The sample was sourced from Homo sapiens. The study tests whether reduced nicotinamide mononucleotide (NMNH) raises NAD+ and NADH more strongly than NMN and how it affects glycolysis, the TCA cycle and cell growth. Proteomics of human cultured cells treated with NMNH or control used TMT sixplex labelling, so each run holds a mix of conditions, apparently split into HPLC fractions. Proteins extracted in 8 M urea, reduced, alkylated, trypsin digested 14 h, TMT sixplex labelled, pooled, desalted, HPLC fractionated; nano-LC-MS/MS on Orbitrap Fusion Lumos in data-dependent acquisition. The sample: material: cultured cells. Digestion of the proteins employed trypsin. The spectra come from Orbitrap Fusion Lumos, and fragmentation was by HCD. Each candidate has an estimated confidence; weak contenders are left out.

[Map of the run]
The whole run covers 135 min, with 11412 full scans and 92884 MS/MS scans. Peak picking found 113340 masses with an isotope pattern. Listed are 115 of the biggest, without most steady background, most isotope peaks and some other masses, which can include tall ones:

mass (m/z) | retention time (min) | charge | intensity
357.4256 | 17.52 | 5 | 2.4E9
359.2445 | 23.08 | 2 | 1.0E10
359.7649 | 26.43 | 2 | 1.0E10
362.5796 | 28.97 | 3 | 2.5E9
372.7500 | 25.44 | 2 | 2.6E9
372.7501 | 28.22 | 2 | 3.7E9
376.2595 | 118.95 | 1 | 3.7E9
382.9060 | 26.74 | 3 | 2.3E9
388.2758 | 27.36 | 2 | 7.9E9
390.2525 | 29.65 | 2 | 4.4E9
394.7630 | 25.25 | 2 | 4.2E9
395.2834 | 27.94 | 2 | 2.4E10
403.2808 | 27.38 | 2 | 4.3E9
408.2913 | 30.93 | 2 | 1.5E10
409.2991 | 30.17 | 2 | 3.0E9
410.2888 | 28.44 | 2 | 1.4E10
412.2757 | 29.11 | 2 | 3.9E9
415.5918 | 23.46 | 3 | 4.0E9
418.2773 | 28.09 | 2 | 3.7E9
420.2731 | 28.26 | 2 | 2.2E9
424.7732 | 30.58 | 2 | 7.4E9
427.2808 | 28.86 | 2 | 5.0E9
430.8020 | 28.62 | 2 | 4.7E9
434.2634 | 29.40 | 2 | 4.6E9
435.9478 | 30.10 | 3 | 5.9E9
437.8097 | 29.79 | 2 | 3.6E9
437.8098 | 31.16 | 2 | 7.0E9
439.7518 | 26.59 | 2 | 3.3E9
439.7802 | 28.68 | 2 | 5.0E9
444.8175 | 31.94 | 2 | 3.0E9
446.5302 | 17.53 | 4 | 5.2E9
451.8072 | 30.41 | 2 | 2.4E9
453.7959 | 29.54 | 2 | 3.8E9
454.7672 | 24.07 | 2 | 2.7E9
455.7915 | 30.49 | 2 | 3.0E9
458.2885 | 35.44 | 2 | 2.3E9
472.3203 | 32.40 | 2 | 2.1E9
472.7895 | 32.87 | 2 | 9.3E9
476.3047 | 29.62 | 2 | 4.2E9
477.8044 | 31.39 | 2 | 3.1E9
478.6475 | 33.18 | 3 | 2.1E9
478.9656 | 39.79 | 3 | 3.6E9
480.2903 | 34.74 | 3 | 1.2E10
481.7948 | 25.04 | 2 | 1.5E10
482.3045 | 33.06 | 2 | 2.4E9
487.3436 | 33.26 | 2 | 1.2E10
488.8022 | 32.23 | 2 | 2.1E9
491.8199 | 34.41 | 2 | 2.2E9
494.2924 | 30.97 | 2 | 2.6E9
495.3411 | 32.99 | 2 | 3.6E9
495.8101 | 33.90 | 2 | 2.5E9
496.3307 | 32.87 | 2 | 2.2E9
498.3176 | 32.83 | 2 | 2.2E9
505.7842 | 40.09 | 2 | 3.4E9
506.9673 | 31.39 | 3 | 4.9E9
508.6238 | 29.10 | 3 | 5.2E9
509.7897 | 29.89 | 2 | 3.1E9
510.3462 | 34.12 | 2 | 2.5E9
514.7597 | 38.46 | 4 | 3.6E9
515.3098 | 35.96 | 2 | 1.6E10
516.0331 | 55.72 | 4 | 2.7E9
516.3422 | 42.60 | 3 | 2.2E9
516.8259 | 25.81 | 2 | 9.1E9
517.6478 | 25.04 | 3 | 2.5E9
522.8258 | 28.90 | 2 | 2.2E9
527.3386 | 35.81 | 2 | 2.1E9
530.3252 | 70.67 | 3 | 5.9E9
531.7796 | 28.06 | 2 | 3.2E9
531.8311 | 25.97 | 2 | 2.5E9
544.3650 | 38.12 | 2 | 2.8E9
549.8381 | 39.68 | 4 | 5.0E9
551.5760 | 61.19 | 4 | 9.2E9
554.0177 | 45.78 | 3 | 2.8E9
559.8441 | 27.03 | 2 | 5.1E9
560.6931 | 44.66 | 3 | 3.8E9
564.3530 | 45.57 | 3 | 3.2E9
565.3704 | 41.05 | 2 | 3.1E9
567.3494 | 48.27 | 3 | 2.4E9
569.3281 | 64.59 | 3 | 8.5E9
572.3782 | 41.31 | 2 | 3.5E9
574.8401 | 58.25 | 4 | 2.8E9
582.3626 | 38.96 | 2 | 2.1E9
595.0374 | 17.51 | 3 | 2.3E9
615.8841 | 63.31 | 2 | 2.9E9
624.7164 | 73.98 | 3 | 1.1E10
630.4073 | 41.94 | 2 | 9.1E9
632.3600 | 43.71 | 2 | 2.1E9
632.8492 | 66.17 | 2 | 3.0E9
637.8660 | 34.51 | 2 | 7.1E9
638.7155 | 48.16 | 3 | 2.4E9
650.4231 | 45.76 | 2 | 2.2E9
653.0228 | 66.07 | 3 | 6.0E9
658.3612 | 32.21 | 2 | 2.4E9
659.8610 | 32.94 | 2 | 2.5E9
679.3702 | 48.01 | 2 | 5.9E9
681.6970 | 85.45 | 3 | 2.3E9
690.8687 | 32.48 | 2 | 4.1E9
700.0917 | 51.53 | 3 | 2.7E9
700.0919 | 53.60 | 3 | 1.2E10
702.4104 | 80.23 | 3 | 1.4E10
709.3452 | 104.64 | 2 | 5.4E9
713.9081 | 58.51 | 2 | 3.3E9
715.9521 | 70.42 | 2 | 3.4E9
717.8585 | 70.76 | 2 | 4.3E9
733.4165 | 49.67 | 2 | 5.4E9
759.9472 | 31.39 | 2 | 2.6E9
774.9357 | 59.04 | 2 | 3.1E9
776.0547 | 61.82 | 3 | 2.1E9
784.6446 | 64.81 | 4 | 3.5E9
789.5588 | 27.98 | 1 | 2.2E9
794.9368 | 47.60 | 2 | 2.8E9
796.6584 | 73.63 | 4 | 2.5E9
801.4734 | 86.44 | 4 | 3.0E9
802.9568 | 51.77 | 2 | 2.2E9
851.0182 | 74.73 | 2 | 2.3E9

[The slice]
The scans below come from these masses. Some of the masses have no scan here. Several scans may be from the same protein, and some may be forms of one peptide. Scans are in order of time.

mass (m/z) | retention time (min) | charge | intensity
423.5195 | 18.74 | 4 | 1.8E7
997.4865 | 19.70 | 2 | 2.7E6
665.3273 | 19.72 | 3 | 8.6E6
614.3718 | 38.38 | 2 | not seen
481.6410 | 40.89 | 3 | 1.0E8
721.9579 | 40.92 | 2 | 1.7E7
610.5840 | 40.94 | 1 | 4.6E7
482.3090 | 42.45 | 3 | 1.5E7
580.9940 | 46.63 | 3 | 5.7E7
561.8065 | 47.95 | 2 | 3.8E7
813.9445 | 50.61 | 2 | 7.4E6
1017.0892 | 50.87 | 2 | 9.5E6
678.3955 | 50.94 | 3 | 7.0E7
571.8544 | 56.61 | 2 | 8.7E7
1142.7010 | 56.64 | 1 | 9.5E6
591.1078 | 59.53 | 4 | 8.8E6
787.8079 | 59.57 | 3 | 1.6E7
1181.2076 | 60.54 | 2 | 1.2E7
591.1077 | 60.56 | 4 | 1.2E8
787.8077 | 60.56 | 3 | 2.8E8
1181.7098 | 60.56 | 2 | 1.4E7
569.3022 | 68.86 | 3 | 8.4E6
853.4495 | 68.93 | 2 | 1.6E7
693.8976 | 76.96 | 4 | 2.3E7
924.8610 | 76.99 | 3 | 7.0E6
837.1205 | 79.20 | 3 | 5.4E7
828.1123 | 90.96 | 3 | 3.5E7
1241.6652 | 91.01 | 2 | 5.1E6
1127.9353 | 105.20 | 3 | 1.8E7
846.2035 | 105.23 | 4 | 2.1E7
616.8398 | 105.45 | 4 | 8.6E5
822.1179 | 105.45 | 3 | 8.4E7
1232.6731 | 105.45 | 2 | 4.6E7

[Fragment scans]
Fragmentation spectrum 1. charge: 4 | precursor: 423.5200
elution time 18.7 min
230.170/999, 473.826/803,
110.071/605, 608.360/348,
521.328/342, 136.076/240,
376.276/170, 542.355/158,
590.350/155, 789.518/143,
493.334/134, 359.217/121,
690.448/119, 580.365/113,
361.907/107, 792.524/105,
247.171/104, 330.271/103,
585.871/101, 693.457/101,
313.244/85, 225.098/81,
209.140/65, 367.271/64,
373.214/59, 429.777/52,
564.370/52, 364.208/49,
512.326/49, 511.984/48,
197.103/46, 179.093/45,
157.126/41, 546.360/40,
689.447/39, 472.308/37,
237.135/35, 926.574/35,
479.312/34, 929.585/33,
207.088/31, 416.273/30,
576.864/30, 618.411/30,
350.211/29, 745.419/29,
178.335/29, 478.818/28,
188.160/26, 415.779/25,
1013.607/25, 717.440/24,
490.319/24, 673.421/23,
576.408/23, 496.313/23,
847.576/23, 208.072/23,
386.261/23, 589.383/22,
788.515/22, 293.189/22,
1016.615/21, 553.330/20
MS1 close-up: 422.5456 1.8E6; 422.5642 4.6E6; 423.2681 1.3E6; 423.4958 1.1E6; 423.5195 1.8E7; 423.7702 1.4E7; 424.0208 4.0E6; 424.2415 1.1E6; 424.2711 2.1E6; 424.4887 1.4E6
Call: K[TMT6plex]YSHVNK[TMT6plex]K[TMT6plex], probability 90%
Interpreted peaks: H immonium at 110.071, Y immonium at 136.076, SH-28 internal at 197.103, SH-18 internal at 207.088, HV-28 internal at 209.140, SH internal at 225.098, whole tag at 230.170, HV internal at 237.135, a1 at 330.271, y5^3 at 361.907, b4-18^2 at 364.208, y2^2 at 367.271, b4^2 at 373.214, y1 at 376.276, y3-17^2 at 415.779, NK[TMT6plex] internal at 472.308, y4^2 at 473.826, a2 at 493.334, b2 at 521.328, y5^2 at 542.355, y6-18^2 at 576.864, a3 at 580.365, y6^2 at 585.871, b3-18 at 590.350, b3 at 608.360, b4 at 745.419, y3 at 847.576

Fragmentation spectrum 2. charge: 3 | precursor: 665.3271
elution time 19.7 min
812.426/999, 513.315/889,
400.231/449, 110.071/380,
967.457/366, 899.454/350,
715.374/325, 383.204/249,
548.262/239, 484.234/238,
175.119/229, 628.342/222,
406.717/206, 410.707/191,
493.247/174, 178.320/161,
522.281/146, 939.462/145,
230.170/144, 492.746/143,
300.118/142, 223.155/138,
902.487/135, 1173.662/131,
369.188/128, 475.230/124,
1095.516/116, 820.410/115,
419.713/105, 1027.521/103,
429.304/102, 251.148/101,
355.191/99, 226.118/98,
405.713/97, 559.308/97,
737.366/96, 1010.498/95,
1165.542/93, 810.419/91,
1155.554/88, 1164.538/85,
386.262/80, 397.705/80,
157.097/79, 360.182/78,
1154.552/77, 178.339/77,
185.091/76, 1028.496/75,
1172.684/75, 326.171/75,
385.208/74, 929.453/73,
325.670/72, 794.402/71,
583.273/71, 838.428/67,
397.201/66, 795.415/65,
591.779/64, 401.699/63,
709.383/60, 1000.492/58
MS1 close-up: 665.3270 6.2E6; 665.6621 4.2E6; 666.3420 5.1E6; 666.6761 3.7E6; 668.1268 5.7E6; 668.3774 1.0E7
Call: HLRDQSTEQSPSDLPQR, probability 99%
Interpreted peaks: H immonium at 110.071, SP-28 internal at 157.097, y1 at 175.119, SP internal at 185.091, a2 at 223.155, PQ internal at 226.118, b2 at 251.148, PSD internal at 300.118, b5^2 at 325.670, DLP internal at 326.171, b6-18^2 at 360.182, b6^2 at 369.188, y3-17 at 383.204, y7-18^2 at 397.705, y3 at 400.231, y7^2 at 406.717, b7-18^2 at 410.707, b7^2 at 419.713, b8-18^2 at 475.230, b8^2 at 484.234, y4 at 513.315, b4 at 522.281, b9^2 at 548.262, b10-17^2 at 583.273, b10^2 at 591.779, y5 at 628.342, y6 at 715.374, b6 at 737.366, a7 at 810.419, y7 at 812.426, b7-18 at 820.410, b7 at 838.428, y8 at 899.454, a8 at 939.462, b8 at 967.457, y9-17 at 1010.498, y9 at 1027.521, b9 at 1095.516, b10-18 at 1164.538, b10-18 M+1 at 1165.542

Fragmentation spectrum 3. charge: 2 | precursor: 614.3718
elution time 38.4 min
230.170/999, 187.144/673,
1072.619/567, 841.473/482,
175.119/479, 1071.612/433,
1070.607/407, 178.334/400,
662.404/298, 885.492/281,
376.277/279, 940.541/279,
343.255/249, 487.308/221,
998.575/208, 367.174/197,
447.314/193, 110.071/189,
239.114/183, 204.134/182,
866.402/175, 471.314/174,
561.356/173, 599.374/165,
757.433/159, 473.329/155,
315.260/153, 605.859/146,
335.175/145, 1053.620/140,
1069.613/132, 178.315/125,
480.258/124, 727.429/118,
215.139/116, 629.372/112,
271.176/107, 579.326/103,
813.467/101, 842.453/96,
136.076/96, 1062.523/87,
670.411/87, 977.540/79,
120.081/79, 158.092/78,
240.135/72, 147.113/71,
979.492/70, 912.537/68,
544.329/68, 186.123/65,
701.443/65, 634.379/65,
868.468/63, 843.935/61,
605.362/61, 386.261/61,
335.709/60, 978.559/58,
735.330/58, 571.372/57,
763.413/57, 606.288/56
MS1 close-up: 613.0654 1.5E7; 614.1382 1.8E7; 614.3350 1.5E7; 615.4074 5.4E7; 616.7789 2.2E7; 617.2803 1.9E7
Call: [TMT6plex]-LQQAGNVLR, probability 99%
Interpreted peaks: y1-17 at 158.092, y1 at 175.119, whole tag at 230.170, y2-17 at 271.176, a1 at 315.260, b1 at 343.255, b2 at 471.314, a3 at 571.372, b3 at 599.374, prec-18^2 at 605.362, prec-17^2 at 605.859, y6 at 629.372, b4 at 670.411, b5 at 727.429, y7 at 757.433, b6 at 841.473, y8-17 at 868.468, y8 at 885.492, b7 at 940.541, b8 at 1053.620

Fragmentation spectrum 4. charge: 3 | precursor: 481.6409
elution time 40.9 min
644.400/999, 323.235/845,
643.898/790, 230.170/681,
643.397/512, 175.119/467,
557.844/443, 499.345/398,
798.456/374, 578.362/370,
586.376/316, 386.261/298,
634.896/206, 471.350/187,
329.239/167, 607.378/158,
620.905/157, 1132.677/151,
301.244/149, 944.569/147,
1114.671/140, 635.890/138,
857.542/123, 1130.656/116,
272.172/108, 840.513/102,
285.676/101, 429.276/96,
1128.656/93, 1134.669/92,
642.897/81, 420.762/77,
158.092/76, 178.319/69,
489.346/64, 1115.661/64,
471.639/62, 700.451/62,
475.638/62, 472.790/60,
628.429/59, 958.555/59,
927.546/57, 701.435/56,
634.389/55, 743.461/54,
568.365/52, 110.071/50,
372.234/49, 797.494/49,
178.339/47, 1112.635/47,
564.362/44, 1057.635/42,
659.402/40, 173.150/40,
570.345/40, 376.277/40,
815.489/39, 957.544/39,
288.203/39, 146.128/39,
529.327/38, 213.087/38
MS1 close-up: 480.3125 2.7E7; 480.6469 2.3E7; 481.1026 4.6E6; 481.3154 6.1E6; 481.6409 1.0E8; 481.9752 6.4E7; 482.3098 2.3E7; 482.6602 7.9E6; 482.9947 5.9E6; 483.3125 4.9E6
Call: [TMT6plex]-VGISPDK[TMT6plex]LR, probability 99%
Interpreted peaks: y1-17 at 158.092, y1 at 175.119, PD internal at 213.087, whole tag at 230.170, y2 at 288.203, a1 at 301.244, y3^2 at 323.235, b1 at 329.239, y4-17^2 at 372.234, b2 at 386.261, y5-17^2 at 420.762, y5^2 at 429.276, a3 at 471.350, y6^2 at 472.790, prec-18^3 at 475.638, b3 at 499.345, y7^2 at 529.327, y8^2 at 557.844, b4-18 at 568.365, PDK[TMT6plex] internal at 570.345, b7^2 at 578.362, b4 at 586.376, y3-17 at 628.429, y4-17 at 743.461, b6 at 798.456, y5-17 at 840.513, y5 at 857.542, y6-17 at 927.546, y6 at 944.569, y8 at 1114.671

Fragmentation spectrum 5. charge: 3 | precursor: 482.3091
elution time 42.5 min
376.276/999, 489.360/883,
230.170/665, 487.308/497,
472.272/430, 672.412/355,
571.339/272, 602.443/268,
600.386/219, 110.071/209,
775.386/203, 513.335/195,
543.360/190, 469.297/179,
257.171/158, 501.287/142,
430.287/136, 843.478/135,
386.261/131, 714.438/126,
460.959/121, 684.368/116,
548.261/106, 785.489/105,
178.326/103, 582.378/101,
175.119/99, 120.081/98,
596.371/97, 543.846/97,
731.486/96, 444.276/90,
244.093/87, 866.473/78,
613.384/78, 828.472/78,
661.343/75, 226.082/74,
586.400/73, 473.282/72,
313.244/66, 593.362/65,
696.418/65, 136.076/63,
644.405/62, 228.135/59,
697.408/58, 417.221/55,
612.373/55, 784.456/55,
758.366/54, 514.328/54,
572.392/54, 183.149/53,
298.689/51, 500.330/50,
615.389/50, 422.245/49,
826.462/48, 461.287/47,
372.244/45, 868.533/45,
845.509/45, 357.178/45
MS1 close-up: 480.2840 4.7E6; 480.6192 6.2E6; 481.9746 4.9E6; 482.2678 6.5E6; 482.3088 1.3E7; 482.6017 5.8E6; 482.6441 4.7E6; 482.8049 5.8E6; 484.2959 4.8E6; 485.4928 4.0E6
Call: EK[TMT6plex]INELLK[TMT6plex], probability 99%
Interpreted peaks: whole tag at 230.170, INE internal at 357.178, y1 at 376.276, b5^2 at 422.245, b2-18 at 469.297, b2 at 487.308, y2 at 489.360, a3 at 572.392, b3-18 at 582.378, b3 at 600.386, y3 at 602.443, b4-18 at 696.418, b4-17 at 697.408, b4 at 714.438, y4 at 731.486, b5 at 843.478

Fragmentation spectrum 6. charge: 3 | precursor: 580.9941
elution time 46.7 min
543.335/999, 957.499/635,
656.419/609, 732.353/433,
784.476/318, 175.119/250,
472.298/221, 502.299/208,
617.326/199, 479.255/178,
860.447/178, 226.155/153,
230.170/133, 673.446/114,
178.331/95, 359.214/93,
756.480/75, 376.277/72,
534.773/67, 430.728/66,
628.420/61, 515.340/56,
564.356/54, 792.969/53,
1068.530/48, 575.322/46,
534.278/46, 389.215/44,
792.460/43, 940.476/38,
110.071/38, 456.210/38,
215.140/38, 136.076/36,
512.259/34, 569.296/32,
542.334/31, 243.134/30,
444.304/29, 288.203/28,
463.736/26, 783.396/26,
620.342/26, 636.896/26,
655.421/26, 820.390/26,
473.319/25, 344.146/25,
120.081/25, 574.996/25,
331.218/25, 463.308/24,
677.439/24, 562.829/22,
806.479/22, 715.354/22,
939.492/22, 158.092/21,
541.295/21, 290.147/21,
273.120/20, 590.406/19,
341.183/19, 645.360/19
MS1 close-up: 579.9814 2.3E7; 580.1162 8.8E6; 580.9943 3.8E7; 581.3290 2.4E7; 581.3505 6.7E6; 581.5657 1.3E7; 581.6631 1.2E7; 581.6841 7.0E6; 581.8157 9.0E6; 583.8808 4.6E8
Call: ELALQPK[TMT6plex]DDIVDR, probability 99%
Interpreted peaks: y1-17 at 158.092, y1 at 175.119, a2 at 215.140, whole tag at 230.170, b2 at 243.134, y2-17 at 273.120, y2 at 290.147, DDI internal at 344.146, y3 at 389.215, y4 at 502.299, b8^2 at 562.829, prec-18^3 at 574.996, prec-17^3 at 575.322, y5 at 617.326, b9^2 at 620.342, y6 at 732.353

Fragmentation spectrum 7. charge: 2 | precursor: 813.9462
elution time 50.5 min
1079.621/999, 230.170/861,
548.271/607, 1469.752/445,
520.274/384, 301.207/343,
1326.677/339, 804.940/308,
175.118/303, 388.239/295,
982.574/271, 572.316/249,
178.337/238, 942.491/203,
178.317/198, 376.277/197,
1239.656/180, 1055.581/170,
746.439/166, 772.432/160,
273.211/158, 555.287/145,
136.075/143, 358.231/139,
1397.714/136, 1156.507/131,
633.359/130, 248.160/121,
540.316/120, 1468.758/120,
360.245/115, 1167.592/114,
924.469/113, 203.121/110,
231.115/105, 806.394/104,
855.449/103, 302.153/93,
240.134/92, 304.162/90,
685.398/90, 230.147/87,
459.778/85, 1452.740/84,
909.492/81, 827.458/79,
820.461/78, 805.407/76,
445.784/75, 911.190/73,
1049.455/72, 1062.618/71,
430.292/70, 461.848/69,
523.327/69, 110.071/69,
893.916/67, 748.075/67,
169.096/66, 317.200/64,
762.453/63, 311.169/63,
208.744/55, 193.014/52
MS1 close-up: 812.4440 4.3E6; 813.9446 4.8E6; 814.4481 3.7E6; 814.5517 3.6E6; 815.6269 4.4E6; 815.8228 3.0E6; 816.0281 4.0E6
Call: [TMT6plex]-ASC[Carbamidomethyl]PPISLPAAASR, probability 99%
Interpreted peaks: PA internal at 169.096, y1 at 175.118, whole tag at 230.170, PAA internal at 240.134, a1 at 273.211, b1 at 301.207, PAAA internal at 311.169, a2 at 360.245, b2 at 388.239, a3 at 520.274, y11^2 at 540.316, b3 at 548.271, y6-17 at 555.287, y6 at 572.316, y7 at 685.398, y8 at 772.432, prec-18^2 at 804.940, b6 at 855.449, b7-18 at 924.469, b7 at 942.491, y10 at 982.574, b8 at 1055.581, y11 at 1079.621, y12 at 1239.656, y13 at 1326.677

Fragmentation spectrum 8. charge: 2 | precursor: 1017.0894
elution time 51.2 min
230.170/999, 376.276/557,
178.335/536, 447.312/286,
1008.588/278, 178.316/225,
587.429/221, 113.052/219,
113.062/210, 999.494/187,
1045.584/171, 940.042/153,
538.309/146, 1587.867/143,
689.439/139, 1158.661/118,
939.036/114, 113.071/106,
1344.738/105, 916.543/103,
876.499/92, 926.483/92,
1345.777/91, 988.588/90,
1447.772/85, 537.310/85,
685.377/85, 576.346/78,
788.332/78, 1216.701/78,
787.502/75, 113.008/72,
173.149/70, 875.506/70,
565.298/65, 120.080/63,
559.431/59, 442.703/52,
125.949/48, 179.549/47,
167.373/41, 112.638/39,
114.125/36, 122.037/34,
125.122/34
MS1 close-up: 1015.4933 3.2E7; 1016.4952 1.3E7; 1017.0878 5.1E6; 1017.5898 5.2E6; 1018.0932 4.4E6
Call: [TMT6plex]-K[TMT6plex]AEEELGELEAK[TMT6plex], probability 99%
Interpreted peaks: whole tag at 230.170, y1 at 376.276, y2 at 447.312, a1 at 559.431, y3 at 576.346, b1 at 587.429, y4 at 689.439, b3 at 787.502, y6 at 875.506, b4 at 916.543, y7 at 988.588, prec-17^2 at 1008.588, b5 at 1045.584, b6 at 1158.661, b8 at 1344.738

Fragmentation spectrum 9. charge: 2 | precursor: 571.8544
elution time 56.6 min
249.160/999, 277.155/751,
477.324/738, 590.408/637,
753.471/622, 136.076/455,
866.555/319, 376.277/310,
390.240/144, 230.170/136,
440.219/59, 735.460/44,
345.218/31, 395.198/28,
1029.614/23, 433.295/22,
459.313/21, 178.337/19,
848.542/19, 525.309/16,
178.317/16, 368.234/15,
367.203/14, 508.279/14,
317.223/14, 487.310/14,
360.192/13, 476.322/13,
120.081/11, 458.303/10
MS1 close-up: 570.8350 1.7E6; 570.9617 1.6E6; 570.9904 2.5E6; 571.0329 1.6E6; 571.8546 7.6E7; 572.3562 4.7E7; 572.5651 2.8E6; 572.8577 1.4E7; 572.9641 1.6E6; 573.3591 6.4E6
Call: IYLYLTK[TMT6plex], probability 99%
Interpreted peaks: Y immonium at 136.076, whole tag at 230.170, a2 at 249.160, b2 at 277.155, y4-18^2 at 368.234, y1 at 376.277, b3 at 390.240, YLY internal at 440.219, y2-18 at 459.313, y2 at 477.324, y3 at 590.408, y4-18 at 735.460, y4 at 753.471, y5-18 at 848.542, y5 at 866.555, y6 at 1029.614

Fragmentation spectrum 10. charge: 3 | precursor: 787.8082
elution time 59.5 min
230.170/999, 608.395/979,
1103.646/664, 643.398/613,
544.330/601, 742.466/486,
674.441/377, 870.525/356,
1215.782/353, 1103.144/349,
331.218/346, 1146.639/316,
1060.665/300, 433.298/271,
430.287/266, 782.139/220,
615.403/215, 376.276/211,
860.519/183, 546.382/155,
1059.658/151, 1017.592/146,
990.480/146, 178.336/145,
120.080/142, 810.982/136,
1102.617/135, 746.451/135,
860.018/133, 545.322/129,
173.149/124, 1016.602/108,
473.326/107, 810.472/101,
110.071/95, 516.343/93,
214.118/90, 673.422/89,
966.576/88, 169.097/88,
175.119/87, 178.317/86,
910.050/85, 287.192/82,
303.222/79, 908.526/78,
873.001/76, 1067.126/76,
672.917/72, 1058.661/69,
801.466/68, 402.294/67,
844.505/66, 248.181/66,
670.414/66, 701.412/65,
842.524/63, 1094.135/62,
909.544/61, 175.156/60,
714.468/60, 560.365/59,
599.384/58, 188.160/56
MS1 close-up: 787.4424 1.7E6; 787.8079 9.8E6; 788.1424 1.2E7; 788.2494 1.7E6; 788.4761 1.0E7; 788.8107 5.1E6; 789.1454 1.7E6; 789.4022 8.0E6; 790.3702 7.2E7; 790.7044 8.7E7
Call: [TMT6plex]-TVNVVQFEPSK[TMT6plex]GAIGK[TMT6plex], probability 99%
Interpreted peaks: F immonium at 120.080, VN internal at 214.118, whole tag at 230.170, a1 at 303.222, b1 at 331.218, y1 at 376.276, a2 at 402.294, b2 at 430.287, y2 at 433.298, b3 at 544.330, y3 at 546.382, y8-18^2 at 599.384, y8^2 at 608.395, a4 at 615.403, b4 at 643.398, PSK[TMT6plex]GA internal at 670.414, y9^2 at 672.917, y9^2 M+1 at 673.422, y5 at 674.441, a5 at 714.468, b5 at 742.466, y10^2 at 746.451, prec-17^3 at 782.139, y12^2 at 860.018, y12^2 M+1 at 860.519, b6 at 870.525, b12^2 at 873.001, b13^2 at 908.526, y13^2 at 909.544, y13^2 M+1 at 910.050, y14^2 at 966.576, b7 at 1017.592, b8 at 1146.639, y8 at 1215.782

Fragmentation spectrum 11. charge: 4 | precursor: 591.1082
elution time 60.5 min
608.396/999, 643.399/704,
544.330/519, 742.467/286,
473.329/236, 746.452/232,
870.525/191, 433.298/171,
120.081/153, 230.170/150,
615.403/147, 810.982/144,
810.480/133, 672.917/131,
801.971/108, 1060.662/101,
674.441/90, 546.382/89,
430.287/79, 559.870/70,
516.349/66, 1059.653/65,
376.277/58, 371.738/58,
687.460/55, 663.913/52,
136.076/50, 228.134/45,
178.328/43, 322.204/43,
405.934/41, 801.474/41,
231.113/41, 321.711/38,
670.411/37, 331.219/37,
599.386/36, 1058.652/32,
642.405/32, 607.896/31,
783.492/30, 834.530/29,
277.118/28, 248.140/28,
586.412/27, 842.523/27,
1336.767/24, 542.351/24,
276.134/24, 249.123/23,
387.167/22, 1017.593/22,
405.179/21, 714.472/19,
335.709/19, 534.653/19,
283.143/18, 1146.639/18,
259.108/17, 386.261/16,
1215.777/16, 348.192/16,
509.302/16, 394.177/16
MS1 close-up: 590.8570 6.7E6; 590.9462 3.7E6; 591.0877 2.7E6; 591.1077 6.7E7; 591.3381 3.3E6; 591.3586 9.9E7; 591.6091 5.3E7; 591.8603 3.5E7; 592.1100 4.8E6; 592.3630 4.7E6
The same neutral mass as scan 10, at another charge. Shared peaks include scan 10's y1, y2, y3, y5, y8, y8^2, y9^2 and y10^2.
Call: [TMT6plex]-TVNVVQFEPSK[TMT6plex]GAIGK[TMT6plex], probability 99%
Interpreted peaks: F immonium at 120.081, VQ internal at 228.134, whole tag at 230.170, QF-28 internal at 248.140, FE-28 internal at 249.123, FE-18 internal at 259.108, QF internal at 276.134, FE internal at 277.118, b1 at 331.219, y1 at 376.277, QFE-18 internal at 387.167, QFE internal at 405.179, y8^3 at 405.934, b2 at 430.287, y2 at 433.298, y6^2 at 516.349, PSK[TMT6plex] internal at 542.351, b3 at 544.330, y3 at 546.382, y7^2 at 559.870, y8-18^2 at 599.386, y8^2 at 608.396, a4 at 615.403, b4 at 643.399, y9-18^2 at 663.913, PSK[TMT6plex]GA internal at 670.411, y9^2 at 672.917, y5 at 674.441, a5 at 714.472, b5 at 742.467, y10^2 at 746.452, PSK[TMT6plex]GAI internal at 783.492, y11-18^2 at 801.474, y11-17^2 at 801.971, y11^2 at 810.480, y11^2 M+1 at 810.982, b6 at 870.525, b7 at 1017.593, b8 at 1146.639, y8 at 1215.777

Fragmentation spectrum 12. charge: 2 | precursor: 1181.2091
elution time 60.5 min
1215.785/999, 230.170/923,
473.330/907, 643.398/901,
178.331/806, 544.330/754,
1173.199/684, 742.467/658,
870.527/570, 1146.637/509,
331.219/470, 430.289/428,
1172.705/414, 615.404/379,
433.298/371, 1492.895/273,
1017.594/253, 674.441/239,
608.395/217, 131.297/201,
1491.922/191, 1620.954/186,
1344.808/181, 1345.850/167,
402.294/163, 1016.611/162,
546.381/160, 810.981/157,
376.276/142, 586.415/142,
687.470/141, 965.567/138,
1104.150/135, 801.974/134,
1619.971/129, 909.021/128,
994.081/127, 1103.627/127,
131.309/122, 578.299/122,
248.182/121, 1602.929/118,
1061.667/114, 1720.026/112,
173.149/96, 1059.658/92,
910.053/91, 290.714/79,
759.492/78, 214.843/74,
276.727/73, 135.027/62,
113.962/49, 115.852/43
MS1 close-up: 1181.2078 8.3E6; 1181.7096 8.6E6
Same neutral mass as scan 11, in a different charge state and at about the same time. Recurring here: that scan's b7, b8, y1, y2, y3, y5, y8 and y8^2.
Call: [TMT6plex]-TVNVVQFEPSK[TMT6plex]GAIGK[TMT6plex], probability 99%
Interpreted peaks: whole tag at 230.170, b1 at 331.219, y1 at 376.276, a2 at 402.294, b2 at 430.289, y2 at 433.298, b3 at 544.330, y3 at 546.381, y8^2 at 608.395, a4 at 615.404, b4 at 643.398, y5 at 674.441, b5 at 742.467, y11-17^2 at 801.974, b6 at 870.527, b7 at 1017.594, b8 at 1146.637, prec-17^2 at 1172.705, prec-17^2 M+1 at 1173.199, y8 at 1215.785, y11-17 at 1602.929

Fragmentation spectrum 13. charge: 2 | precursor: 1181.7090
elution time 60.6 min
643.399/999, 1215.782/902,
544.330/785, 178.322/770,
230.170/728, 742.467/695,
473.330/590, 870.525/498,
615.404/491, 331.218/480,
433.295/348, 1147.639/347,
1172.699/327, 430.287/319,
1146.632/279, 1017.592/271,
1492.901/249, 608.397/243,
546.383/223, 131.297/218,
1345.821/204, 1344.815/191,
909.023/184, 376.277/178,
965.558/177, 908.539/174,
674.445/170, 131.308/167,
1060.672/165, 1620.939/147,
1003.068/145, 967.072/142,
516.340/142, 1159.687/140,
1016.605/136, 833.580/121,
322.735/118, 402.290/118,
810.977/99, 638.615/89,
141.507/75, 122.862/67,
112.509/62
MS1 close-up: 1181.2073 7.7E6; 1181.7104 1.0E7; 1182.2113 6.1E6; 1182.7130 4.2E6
Call: [TMT6plex]-TVNVVQFEPSK[TMT6plex]GAIGK[TMT6plex] selected as M+1, probability 99%
Interpreted peaks: whole tag at 230.170, b1 at 331.218, y1 at 376.277, a2 at 402.290, b2 at 430.287, y2 at 433.295, a3 at 516.340, b3 at 544.330, y3 at 546.383, y8^2 at 608.397, a4 at 615.404, b4 at 643.399, y5 at 674.445, b5 at 742.467, b6 at 870.525, b7 at 1017.592, b8 at 1146.632, b8 M+1 at 1147.639, prec-17^2 at 1172.699, y8 at 1215.782, y9 at 1344.815, y9 M+1 at 1345.821

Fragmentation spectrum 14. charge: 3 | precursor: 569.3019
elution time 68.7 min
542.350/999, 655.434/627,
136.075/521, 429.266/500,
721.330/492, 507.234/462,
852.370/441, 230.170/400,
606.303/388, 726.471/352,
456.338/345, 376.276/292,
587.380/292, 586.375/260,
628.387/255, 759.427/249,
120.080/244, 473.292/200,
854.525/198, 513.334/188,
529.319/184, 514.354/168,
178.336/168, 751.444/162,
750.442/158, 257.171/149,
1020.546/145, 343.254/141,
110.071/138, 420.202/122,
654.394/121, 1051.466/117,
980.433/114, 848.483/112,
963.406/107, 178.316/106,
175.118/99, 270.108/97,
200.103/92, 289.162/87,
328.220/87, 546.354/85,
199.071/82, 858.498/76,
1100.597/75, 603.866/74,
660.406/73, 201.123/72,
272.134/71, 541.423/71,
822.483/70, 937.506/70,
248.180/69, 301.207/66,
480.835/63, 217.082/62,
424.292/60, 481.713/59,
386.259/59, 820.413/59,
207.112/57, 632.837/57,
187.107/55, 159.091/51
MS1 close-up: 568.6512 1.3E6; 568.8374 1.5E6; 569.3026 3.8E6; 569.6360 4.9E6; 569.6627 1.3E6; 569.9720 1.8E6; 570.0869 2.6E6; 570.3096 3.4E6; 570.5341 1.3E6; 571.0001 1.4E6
Call: [TMT6plex]-AQLLAQMDVSMGGR, probability 99%
Interpreted peaks: y1 at 175.118, VS internal at 187.107, AQ internal at 200.103, whole tag at 230.170, y3-17 at 272.134, y3 at 289.162, b1 at 301.207, y4 at 420.202, b2 at 429.266, y9-18^2 at 481.713, y5 at 507.234, a3 at 514.354, b3 at 542.350, y6 at 606.303, b4 at 655.434, y7 at 721.330, b5 at 726.471, y8 at 852.370, b6 at 854.525, y9-17 at 963.406, y9 at 980.433, y10 at 1051.466, b8 at 1100.597

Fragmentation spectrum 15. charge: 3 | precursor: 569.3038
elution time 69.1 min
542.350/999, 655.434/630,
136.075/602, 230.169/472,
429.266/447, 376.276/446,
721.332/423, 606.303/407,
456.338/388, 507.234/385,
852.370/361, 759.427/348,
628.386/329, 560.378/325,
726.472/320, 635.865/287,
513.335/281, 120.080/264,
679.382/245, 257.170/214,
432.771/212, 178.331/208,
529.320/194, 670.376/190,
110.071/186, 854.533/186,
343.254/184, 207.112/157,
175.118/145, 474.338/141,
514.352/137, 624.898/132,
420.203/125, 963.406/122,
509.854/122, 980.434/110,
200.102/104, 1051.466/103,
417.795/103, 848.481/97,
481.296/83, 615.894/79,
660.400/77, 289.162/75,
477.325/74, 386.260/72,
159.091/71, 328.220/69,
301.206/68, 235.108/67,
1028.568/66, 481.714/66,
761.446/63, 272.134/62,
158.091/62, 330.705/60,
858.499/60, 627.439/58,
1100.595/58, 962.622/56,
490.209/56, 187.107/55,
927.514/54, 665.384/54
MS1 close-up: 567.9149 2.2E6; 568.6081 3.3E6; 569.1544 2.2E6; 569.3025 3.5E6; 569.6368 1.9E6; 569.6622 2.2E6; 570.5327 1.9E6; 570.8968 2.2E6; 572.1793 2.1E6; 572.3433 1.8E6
Same precursor as scan 14 and at about the same time. The peaks in common include scan 14's y3, y4, y5, y6, y7, y8, y9 and y10.
Call: [TMT6plex]-AQLLAQMDVSMGGR, probability 99%
Interpreted peaks: y1-17 at 158.091, y1 at 175.118, VS internal at 187.107, AQ internal at 200.102, whole tag at 230.169, y3-17 at 272.134, y3 at 289.162, b1 at 301.206, y4 at 420.203, b2 at 429.266, y9-18^2 at 481.714, y5-17 at 490.209, y5 at 507.234, a3 at 514.352, b3 at 542.350, y6 at 606.303, a4 at 627.439, b4 at 655.434, y7 at 721.332, b5 at 726.472, y8 at 852.370, b6 at 854.533, y9-17 at 963.406, y9 at 980.434, y10 at 1051.466, b8 at 1100.595

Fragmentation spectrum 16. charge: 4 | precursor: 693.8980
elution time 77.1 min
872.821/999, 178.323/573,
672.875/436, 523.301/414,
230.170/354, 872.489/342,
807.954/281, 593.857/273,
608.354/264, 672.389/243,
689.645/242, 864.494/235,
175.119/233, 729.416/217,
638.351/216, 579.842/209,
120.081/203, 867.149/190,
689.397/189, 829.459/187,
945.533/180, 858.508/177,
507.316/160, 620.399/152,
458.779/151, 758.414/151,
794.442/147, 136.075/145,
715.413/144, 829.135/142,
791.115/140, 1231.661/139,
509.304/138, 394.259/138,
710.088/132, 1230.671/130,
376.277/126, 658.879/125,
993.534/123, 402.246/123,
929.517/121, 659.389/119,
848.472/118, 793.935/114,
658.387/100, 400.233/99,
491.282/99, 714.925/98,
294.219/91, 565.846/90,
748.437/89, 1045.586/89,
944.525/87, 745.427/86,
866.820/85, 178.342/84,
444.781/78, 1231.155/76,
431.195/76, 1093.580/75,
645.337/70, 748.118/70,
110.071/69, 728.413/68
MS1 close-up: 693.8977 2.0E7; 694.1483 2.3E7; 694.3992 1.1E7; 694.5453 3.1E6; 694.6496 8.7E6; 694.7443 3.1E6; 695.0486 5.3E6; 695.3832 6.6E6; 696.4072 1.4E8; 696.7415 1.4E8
Call: [TMT6plex]-K[TMT6plex]AEEELGELEAK[TMT6plex]LNENLR, probability 99%
Interpreted peaks: y1 at 175.119, whole tag at 230.170, b1^2 at 294.219, b3^2 at 394.259, y3 at 402.246, b4^2 at 458.779, b5^2 at 523.301, b6^2 at 579.842, y8^2 at 593.857, b7^2 at 608.354, y5 at 645.337, y9^2 at 658.387, b12^3 at 672.389, b8^2 at 672.875, prec-18^4 at 689.397, prec-17^4 at 689.645, b13^3 at 710.088, y10^2 at 714.925, b9^2 at 729.416, y6 at 758.414, b15^3 at 791.115, b10^2 at 793.935, b10^2 M+1 at 794.442, y12^2 at 807.954, b16^3 at 829.135, b11^2 at 829.459, y13^2 at 864.494, b17^3 at 866.820, b17^3 M+1 at 867.149, y15^2 at 993.534, b5 at 1045.586, y17^2 at 1093.580

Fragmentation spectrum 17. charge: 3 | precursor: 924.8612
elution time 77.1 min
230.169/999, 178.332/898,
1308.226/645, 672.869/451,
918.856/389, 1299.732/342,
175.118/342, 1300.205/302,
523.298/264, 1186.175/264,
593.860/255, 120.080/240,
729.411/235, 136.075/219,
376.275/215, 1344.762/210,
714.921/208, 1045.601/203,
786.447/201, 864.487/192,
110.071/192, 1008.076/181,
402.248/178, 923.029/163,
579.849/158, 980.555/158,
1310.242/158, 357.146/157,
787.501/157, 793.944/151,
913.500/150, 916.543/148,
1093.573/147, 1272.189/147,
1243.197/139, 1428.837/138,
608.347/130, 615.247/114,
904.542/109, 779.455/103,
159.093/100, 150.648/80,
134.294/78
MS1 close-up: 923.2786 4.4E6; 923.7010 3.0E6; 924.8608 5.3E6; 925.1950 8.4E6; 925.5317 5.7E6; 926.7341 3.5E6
The same neutral mass as scan 16, at another charge and at about the same time. Recurring here: that scan's b9^2, b10^2, y1, y3, y8^2, y10^2, y13^2 and y17^2.
Call: [TMT6plex]-K[TMT6plex]AEEELGELEAK[TMT6plex]LNENLR, probability 99%
Interpreted peaks: y1 at 175.118, whole tag at 230.169, y3 at 402.248, b5^2 at 523.298, b6^2 at 579.849, y8^2 at 593.860, b7^2 at 608.347, b8^2 at 672.869, y10^2 at 714.921, b9^2 at 729.411, y11^2 at 779.455, b3 at 787.501, b10^2 at 793.944, y13^2 at 864.487, b4 at 916.543, prec-18^3 at 918.856, b12^2 at 1008.076, b5 at 1045.601, y17^2 at 1093.573, b15^2 at 1186.175, b16^2 at 1243.197, b17^2 at 1299.732, b8 at 1344.762, y10 at 1428.837

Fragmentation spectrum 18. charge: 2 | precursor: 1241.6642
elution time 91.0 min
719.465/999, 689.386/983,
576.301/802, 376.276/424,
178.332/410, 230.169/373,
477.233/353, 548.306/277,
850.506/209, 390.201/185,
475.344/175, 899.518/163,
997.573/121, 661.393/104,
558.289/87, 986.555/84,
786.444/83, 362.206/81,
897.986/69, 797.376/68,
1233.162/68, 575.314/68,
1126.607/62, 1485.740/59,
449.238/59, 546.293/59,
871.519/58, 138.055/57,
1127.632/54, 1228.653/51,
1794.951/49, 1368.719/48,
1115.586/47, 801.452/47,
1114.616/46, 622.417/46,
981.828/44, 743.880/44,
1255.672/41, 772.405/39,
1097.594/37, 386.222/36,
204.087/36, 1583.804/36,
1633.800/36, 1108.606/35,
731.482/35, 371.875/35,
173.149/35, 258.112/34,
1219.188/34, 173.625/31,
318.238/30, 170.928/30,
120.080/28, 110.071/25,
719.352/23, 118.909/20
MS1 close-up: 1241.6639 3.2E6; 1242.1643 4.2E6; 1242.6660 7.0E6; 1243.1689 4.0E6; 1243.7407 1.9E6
Call: [TMT6plex]-C[Carbamidomethyl]SVLPLSQNQEFMPFVK[TMT6plex], probability 99%
Interpreted peaks: F immonium at 120.080, whole tag at 230.169, a1 at 362.206, y1 at 376.276, b1 at 390.201, a2 at 449.238, y2 at 475.344, b2 at 477.233, a3 at 548.306, b3-18 at 558.289, b3 at 576.301, y3 at 622.417, a4 at 661.393, b4 at 689.386, y4 at 719.465, b5 at 786.444, y5 at 850.506, b6 at 899.518, b7 at 986.555, y6 at 997.573, b8-17 at 1097.594, y7-18 at 1108.606, b8 at 1114.616, y7 at 1126.607, b9 at 1228.653, prec-17^2 at 1233.162, y9 at 1368.719, y11 at 1583.804

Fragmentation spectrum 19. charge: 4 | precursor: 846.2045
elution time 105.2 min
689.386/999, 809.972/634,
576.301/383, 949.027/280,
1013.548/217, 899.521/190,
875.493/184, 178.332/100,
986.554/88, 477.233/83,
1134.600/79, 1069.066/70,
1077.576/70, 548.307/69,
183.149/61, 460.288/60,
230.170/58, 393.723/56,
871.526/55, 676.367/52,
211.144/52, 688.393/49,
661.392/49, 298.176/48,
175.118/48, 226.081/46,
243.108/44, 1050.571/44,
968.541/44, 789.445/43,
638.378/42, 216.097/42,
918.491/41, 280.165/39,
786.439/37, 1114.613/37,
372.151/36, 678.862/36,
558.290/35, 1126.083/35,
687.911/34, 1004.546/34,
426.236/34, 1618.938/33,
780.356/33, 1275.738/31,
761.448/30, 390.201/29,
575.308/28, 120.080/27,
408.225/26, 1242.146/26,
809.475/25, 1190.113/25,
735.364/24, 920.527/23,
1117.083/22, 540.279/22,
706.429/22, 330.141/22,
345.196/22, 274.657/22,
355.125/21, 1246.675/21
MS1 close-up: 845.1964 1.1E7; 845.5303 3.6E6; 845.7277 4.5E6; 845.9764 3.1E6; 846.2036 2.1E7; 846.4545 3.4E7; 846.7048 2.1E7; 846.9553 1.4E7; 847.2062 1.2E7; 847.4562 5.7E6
Against scan 18, the neutral mass is about 899.48 Da heavier. Recurring here: that scan's b1, b2, b3, b4, b5, b6, b7 and b8. Moved by the same mass: that scan's y1 to 1275.738 (y9 here), y4 to 1618.938 (y12 here).
Call: [TMT6plex]-C[Carbamidomethyl]SVLPLSQNQEFMPFVK[TMT6plex]ELSEALTR, probability 99%
Interpreted peaks: F immonium at 120.080, y1 at 175.118, LP-28 internal at 183.149, LP internal at 211.144, SQ internal at 216.097, whole tag at 230.170, QN internal at 243.108, PLS-18 internal at 280.165, PLS internal at 298.176, SQN internal at 330.141, NQE internal at 372.151, b1 at 390.201, PLSQ internal at 426.236, y4 at 460.288, b2 at 477.233, PLSQN internal at 540.279, a3 at 548.307, b3-18 at 558.290, b3 at 576.301, y9^2 at 638.378, a4 at 661.392, y6 at 676.367, y10^2 at 687.911, b4 at 689.386, y11^2 at 761.448, b5 at 786.439, y7 at 789.445, y12^2 at 809.972, a6 at 871.526, y13^2 at 875.493, b6 at 899.521, y8 at 918.491, y14^2 at 949.027, b7-18 at 968.541, b7 at 986.554, y15-18^2 at 1004.546, y15^2 at 1013.548, y16-17^2 at 1069.066, y16^2 at 1077.576, b8 at 1114.613, y17-17^2 at 1126.083, y17^2 at 1134.600, y18-17^2 at 1190.113, y19^2 at 1242.146, y9 at 1275.738, y12 at 1618.938

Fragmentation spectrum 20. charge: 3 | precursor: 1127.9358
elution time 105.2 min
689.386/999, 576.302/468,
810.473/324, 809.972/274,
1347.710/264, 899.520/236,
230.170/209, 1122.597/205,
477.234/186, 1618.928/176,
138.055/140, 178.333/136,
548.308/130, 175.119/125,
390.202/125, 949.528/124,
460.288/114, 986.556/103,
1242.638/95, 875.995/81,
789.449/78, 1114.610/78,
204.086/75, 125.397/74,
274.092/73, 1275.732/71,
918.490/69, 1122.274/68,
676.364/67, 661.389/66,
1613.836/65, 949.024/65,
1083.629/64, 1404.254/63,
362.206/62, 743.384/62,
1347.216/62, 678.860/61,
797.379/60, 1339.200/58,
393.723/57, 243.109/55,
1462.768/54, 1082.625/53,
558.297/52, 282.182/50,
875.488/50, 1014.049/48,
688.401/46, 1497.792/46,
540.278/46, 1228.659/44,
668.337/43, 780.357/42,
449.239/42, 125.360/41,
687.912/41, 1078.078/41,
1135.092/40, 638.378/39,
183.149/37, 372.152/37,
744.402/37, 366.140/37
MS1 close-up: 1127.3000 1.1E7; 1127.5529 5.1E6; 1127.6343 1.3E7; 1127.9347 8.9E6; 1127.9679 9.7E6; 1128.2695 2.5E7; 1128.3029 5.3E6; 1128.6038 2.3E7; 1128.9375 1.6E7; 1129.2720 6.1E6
The same neutral mass as scan 19, in a different charge state and at about the same time. Shared peaks include scan 19's y8, y9, y9^2, y10^2, y12, y12^2, y13^2 and y14^2.
Call: [TMT6plex]-C[Carbamidomethyl]SVLPLSQNQEFMPFVK[TMT6plex]ELSEALTR, probability 99%
Interpreted peaks: y1 at 175.119, whole tag at 230.170, QN internal at 243.109, a1 at 362.206, NQE internal at 372.152, b1 at 390.202, a2 at 449.239, y4 at 460.288, b2 at 477.234, PLSQN internal at 540.278, a3 at 548.308, b3-18 at 558.297, b3 at 576.302, y9^2 at 638.378, a4 at 661.389, PLSQNQ internal at 668.337, y6 at 676.364, y10^2 at 687.912, b4 at 689.386, y7 at 789.449, y12^2 at 809.972, y12^2 M+1 at 810.473, y13^2 at 875.488, y13^2 M+1 at 875.995, b6 at 899.520, y8 at 918.490, y14^2 at 949.024, y14^2 M+1 at 949.528, b7 at 986.556, b8 at 1114.610, prec-17^3 at 1122.274, b9 at 1228.659, y9 at 1275.732, y21^2 at 1347.216, y12 at 1618.928

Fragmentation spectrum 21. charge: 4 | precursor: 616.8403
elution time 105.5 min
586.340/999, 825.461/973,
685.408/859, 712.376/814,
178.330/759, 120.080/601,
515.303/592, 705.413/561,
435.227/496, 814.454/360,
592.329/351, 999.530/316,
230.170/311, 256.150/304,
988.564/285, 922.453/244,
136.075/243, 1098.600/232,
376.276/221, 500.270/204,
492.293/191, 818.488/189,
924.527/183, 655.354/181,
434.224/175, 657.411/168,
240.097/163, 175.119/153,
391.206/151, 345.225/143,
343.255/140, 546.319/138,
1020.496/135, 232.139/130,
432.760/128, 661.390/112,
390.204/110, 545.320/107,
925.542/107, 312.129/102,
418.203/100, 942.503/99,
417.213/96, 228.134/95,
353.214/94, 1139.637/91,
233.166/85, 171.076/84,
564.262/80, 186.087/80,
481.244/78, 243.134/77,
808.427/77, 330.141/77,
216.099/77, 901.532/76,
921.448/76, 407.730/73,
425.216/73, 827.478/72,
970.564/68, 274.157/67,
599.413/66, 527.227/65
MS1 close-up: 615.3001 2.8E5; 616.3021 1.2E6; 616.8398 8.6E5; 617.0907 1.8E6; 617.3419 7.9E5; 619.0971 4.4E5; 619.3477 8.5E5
Call: [TMT6plex]-LGDAVEQGVINNTVLGYFIGR, probability 99%
Interpreted peaks: F immonium at 120.080, Y immonium at 136.075, y1 at 175.119, QG internal at 186.087, NT internal at 216.099, IN internal at 228.134, whole tag at 230.170, y2 at 232.139, NNT-18 internal at 312.129, NNT internal at 330.141, b1 at 343.255, y3 at 345.225, LGYF internal at 481.244, y4 at 492.293, b3 at 515.303, b4 at 586.340, y5 at 655.354, a5 at 657.411, b5 at 685.408, y6 at 712.376, y7-17 at 808.427, b6 at 814.454, y7 at 825.461, y8 at 924.527, b7 at 942.503, b8 at 999.530, b9 at 1098.600

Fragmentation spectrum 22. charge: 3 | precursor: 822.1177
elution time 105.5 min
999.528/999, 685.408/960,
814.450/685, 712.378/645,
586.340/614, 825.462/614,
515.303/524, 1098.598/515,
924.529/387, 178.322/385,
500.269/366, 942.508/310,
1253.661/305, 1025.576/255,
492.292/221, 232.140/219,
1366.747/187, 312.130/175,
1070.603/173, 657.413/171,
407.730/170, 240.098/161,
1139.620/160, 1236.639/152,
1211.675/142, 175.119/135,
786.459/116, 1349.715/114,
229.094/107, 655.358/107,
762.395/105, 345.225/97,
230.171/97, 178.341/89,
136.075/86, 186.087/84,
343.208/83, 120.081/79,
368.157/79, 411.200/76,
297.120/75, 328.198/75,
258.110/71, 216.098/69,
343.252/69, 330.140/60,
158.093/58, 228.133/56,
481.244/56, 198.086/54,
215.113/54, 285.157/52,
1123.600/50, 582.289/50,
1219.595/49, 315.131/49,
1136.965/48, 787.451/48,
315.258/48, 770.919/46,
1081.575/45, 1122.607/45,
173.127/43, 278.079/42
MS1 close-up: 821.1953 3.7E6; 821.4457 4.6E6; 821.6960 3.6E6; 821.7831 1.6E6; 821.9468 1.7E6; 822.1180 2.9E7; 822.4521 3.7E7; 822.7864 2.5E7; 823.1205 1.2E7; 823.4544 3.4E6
The same neutral mass as scan 21, in a different charge state and at about the same time. The peaks in common include scan 21's y1, y2, y3, y4, y5, y6, y7 and y8.
Call: [TMT6plex]-LGDAVEQGVINNTVLGYFIGR, probability 99%
Interpreted peaks: F immonium at 120.081, Y immonium at 136.075, y1-17 at 158.093, y1 at 175.119, QG internal at 186.087, NT-18 internal at 198.086, y2-17 at 215.113, NT internal at 216.098, IN internal at 228.133, NN internal at 229.094, whole tag at 230.171, y2 at 232.140, EQ-18 internal at 240.098, EQ internal at 258.110, QGV internal at 285.157, EQG-18 internal at 297.120, NNT-18 internal at 312.130, EQG internal at 315.131, a1 at 315.258, y3-17 at 328.198, NNT internal at 330.140, b1 at 343.252, y3 at 345.225, LGYF internal at 481.244, y4 at 492.292, b3 at 515.303, b4 at 586.340, y5 at 655.358, a5 at 657.413, b5 at 685.408, y6 at 712.378, a6 at 786.459, b6 at 814.450, y7 at 825.462, y8 at 924.529, b7 at 942.508, b8 at 999.528, y9 at 1025.576, a9 at 1070.603, b9-17 at 1081.575, b9 at 1098.598, y10 at 1139.620, b10 at 1211.675, y11-17 at 1236.639, y11 at 1253.661, y12-17 at 1349.715, y12 at 1366.747

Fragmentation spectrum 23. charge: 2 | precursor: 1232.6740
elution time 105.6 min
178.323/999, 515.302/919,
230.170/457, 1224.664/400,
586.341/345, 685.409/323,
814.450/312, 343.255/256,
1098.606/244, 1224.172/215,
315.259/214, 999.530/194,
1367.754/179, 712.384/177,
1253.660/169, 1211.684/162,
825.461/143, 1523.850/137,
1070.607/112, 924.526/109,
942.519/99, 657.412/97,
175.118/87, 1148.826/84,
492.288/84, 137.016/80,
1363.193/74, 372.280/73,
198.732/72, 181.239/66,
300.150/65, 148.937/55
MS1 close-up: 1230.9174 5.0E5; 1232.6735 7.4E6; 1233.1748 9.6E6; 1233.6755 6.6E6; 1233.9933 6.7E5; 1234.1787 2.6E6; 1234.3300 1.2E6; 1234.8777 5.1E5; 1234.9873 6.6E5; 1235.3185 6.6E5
The same neutral mass as scan 21, at another charge and at about the same time. Recurring here: scan 21's b7, b8, b9, y1, y4, y6, y7 and y8.
Call: [TMT6plex]-LGDAVEQGVINNTVLGYFIGR, probability 99%
Interpreted peaks: y1 at 175.118, whole tag at 230.170, a1 at 315.259, b1 at 343.255, a2 at 372.280, y4 at 492.288, b3 at 515.302, b4 at 586.341, a5 at 657.412, b5 at 685.409, y6 at 712.384, b6 at 814.450, y7 at 825.461, y8 at 924.526, b7 at 942.519, b8 at 999.530, a9 at 1070.607, b9 at 1098.606, b10 at 1211.684, prec-17^2 at 1224.172, prec-17^2 M+1 at 1224.664, y11 at 1253.660

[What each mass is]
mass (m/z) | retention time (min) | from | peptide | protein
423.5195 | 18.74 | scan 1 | K[TMT6plex]YSHVNK[TMT6plex]K[TMT6plex] | SMC3
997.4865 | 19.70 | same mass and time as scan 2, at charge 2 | HLRDQSTEQSPSDLPQR | VCPIP1
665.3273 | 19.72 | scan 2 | HLRDQSTEQSPSDLPQR | VCPIP1
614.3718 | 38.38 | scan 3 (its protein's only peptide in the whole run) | [TMT6plex]-LQQAGNVLR | C19orf25 (rests on one peptide)
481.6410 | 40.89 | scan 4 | [TMT6plex]-VGISPDK[TMT6plex]LR | GARS1
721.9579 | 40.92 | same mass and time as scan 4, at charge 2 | [TMT6plex]-VGISPDK[TMT6plex]LR | GARS1
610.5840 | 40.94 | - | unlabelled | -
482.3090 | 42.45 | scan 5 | EK[TMT6plex]INELLK[TMT6plex] | SMC3
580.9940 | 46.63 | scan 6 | ELALQPK[TMT6plex]DDIVDR | GARS1
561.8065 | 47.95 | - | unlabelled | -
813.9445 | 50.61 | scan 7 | [TMT6plex]-ASC[Carbamidomethyl]PPISLPAAASR | GARS1
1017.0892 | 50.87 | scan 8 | [TMT6plex]-K[TMT6plex]AEEELGELEAK[TMT6plex] | SMC3
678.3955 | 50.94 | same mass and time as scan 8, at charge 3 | [TMT6plex]-K[TMT6plex]AEEELGELEAK[TMT6plex] | SMC3
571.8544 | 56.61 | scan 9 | IYLYLTK[TMT6plex] | GARS1
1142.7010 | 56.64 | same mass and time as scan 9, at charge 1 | IYLYLTK[TMT6plex] | GARS1
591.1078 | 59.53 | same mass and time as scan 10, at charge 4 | [TMT6plex]-TVNVVQFEPSK[TMT6plex]GAIGK[TMT6plex] | GARS1
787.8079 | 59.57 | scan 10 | [TMT6plex]-TVNVVQFEPSK[TMT6plex]GAIGK[TMT6plex] | GARS1
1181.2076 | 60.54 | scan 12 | [TMT6plex]-TVNVVQFEPSK[TMT6plex]GAIGK[TMT6plex] | GARS1
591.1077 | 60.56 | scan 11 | [TMT6plex]-TVNVVQFEPSK[TMT6plex]GAIGK[TMT6plex] | GARS1
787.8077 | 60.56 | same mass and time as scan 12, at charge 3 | [TMT6plex]-TVNVVQFEPSK[TMT6plex]GAIGK[TMT6plex] | GARS1
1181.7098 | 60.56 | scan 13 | [TMT6plex]-TVNVVQFEPSK[TMT6plex]GAIGK[TMT6plex] selected as M+1 | GARS1
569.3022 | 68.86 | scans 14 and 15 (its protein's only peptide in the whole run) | [TMT6plex]-AQLLAQMDVSMGGR | YME1L1 (rests on one peptide)
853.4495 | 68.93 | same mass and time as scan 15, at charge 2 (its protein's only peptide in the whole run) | [TMT6plex]-AQLLAQMDVSMGGR | YME1L1 (rests on one peptide)
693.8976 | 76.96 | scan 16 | [TMT6plex]-K[TMT6plex]AEEELGELEAK[TMT6plex]LNENLR | SMC3
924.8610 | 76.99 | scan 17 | [TMT6plex]-K[TMT6plex]AEEELGELEAK[TMT6plex]LNENLR | SMC3
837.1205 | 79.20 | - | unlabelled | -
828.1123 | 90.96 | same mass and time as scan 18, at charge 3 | [TMT6plex]-C[Carbamidomethyl]SVLPLSQNQEFMPFVK[TMT6plex] | GARS1
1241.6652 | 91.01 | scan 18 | [TMT6plex]-C[Carbamidomethyl]SVLPLSQNQEFMPFVK[TMT6plex] | GARS1
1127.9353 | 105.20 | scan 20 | [TMT6plex]-C[Carbamidomethyl]SVLPLSQNQEFMPFVK[TMT6plex]ELSEALTR | GARS1
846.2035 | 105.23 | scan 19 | [TMT6plex]-C[Carbamidomethyl]SVLPLSQNQEFMPFVK[TMT6plex]ELSEALTR | GARS1
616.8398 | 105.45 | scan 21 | [TMT6plex]-LGDAVEQGVINNTVLGYFIGR | GARS1
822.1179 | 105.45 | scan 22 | [TMT6plex]-LGDAVEQGVINNTVLGYFIGR | GARS1
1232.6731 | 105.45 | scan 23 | [TMT6plex]-LGDAVEQGVINNTVLGYFIGR | GARS1

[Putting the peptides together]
- Scans 1, 5, 8, 16 and 17: 4 peptides of Structural maintenance of chromosomes protein 3 (SMC3, Q9UQE7). These scans cover residues 187-194, 684-701 and 978-985 of its 1217 residues.
- Scans 4, 6, 7, 9, 10, 11, 12, 13, 18, 19, 20, 21, 22 and 23: 8 peptides of Glycine--tRNA ligase (GARS1, P41250). These scans cover residues 39-52, 109-121, 392-428, 491-506 and 616-640 of its 739 residues.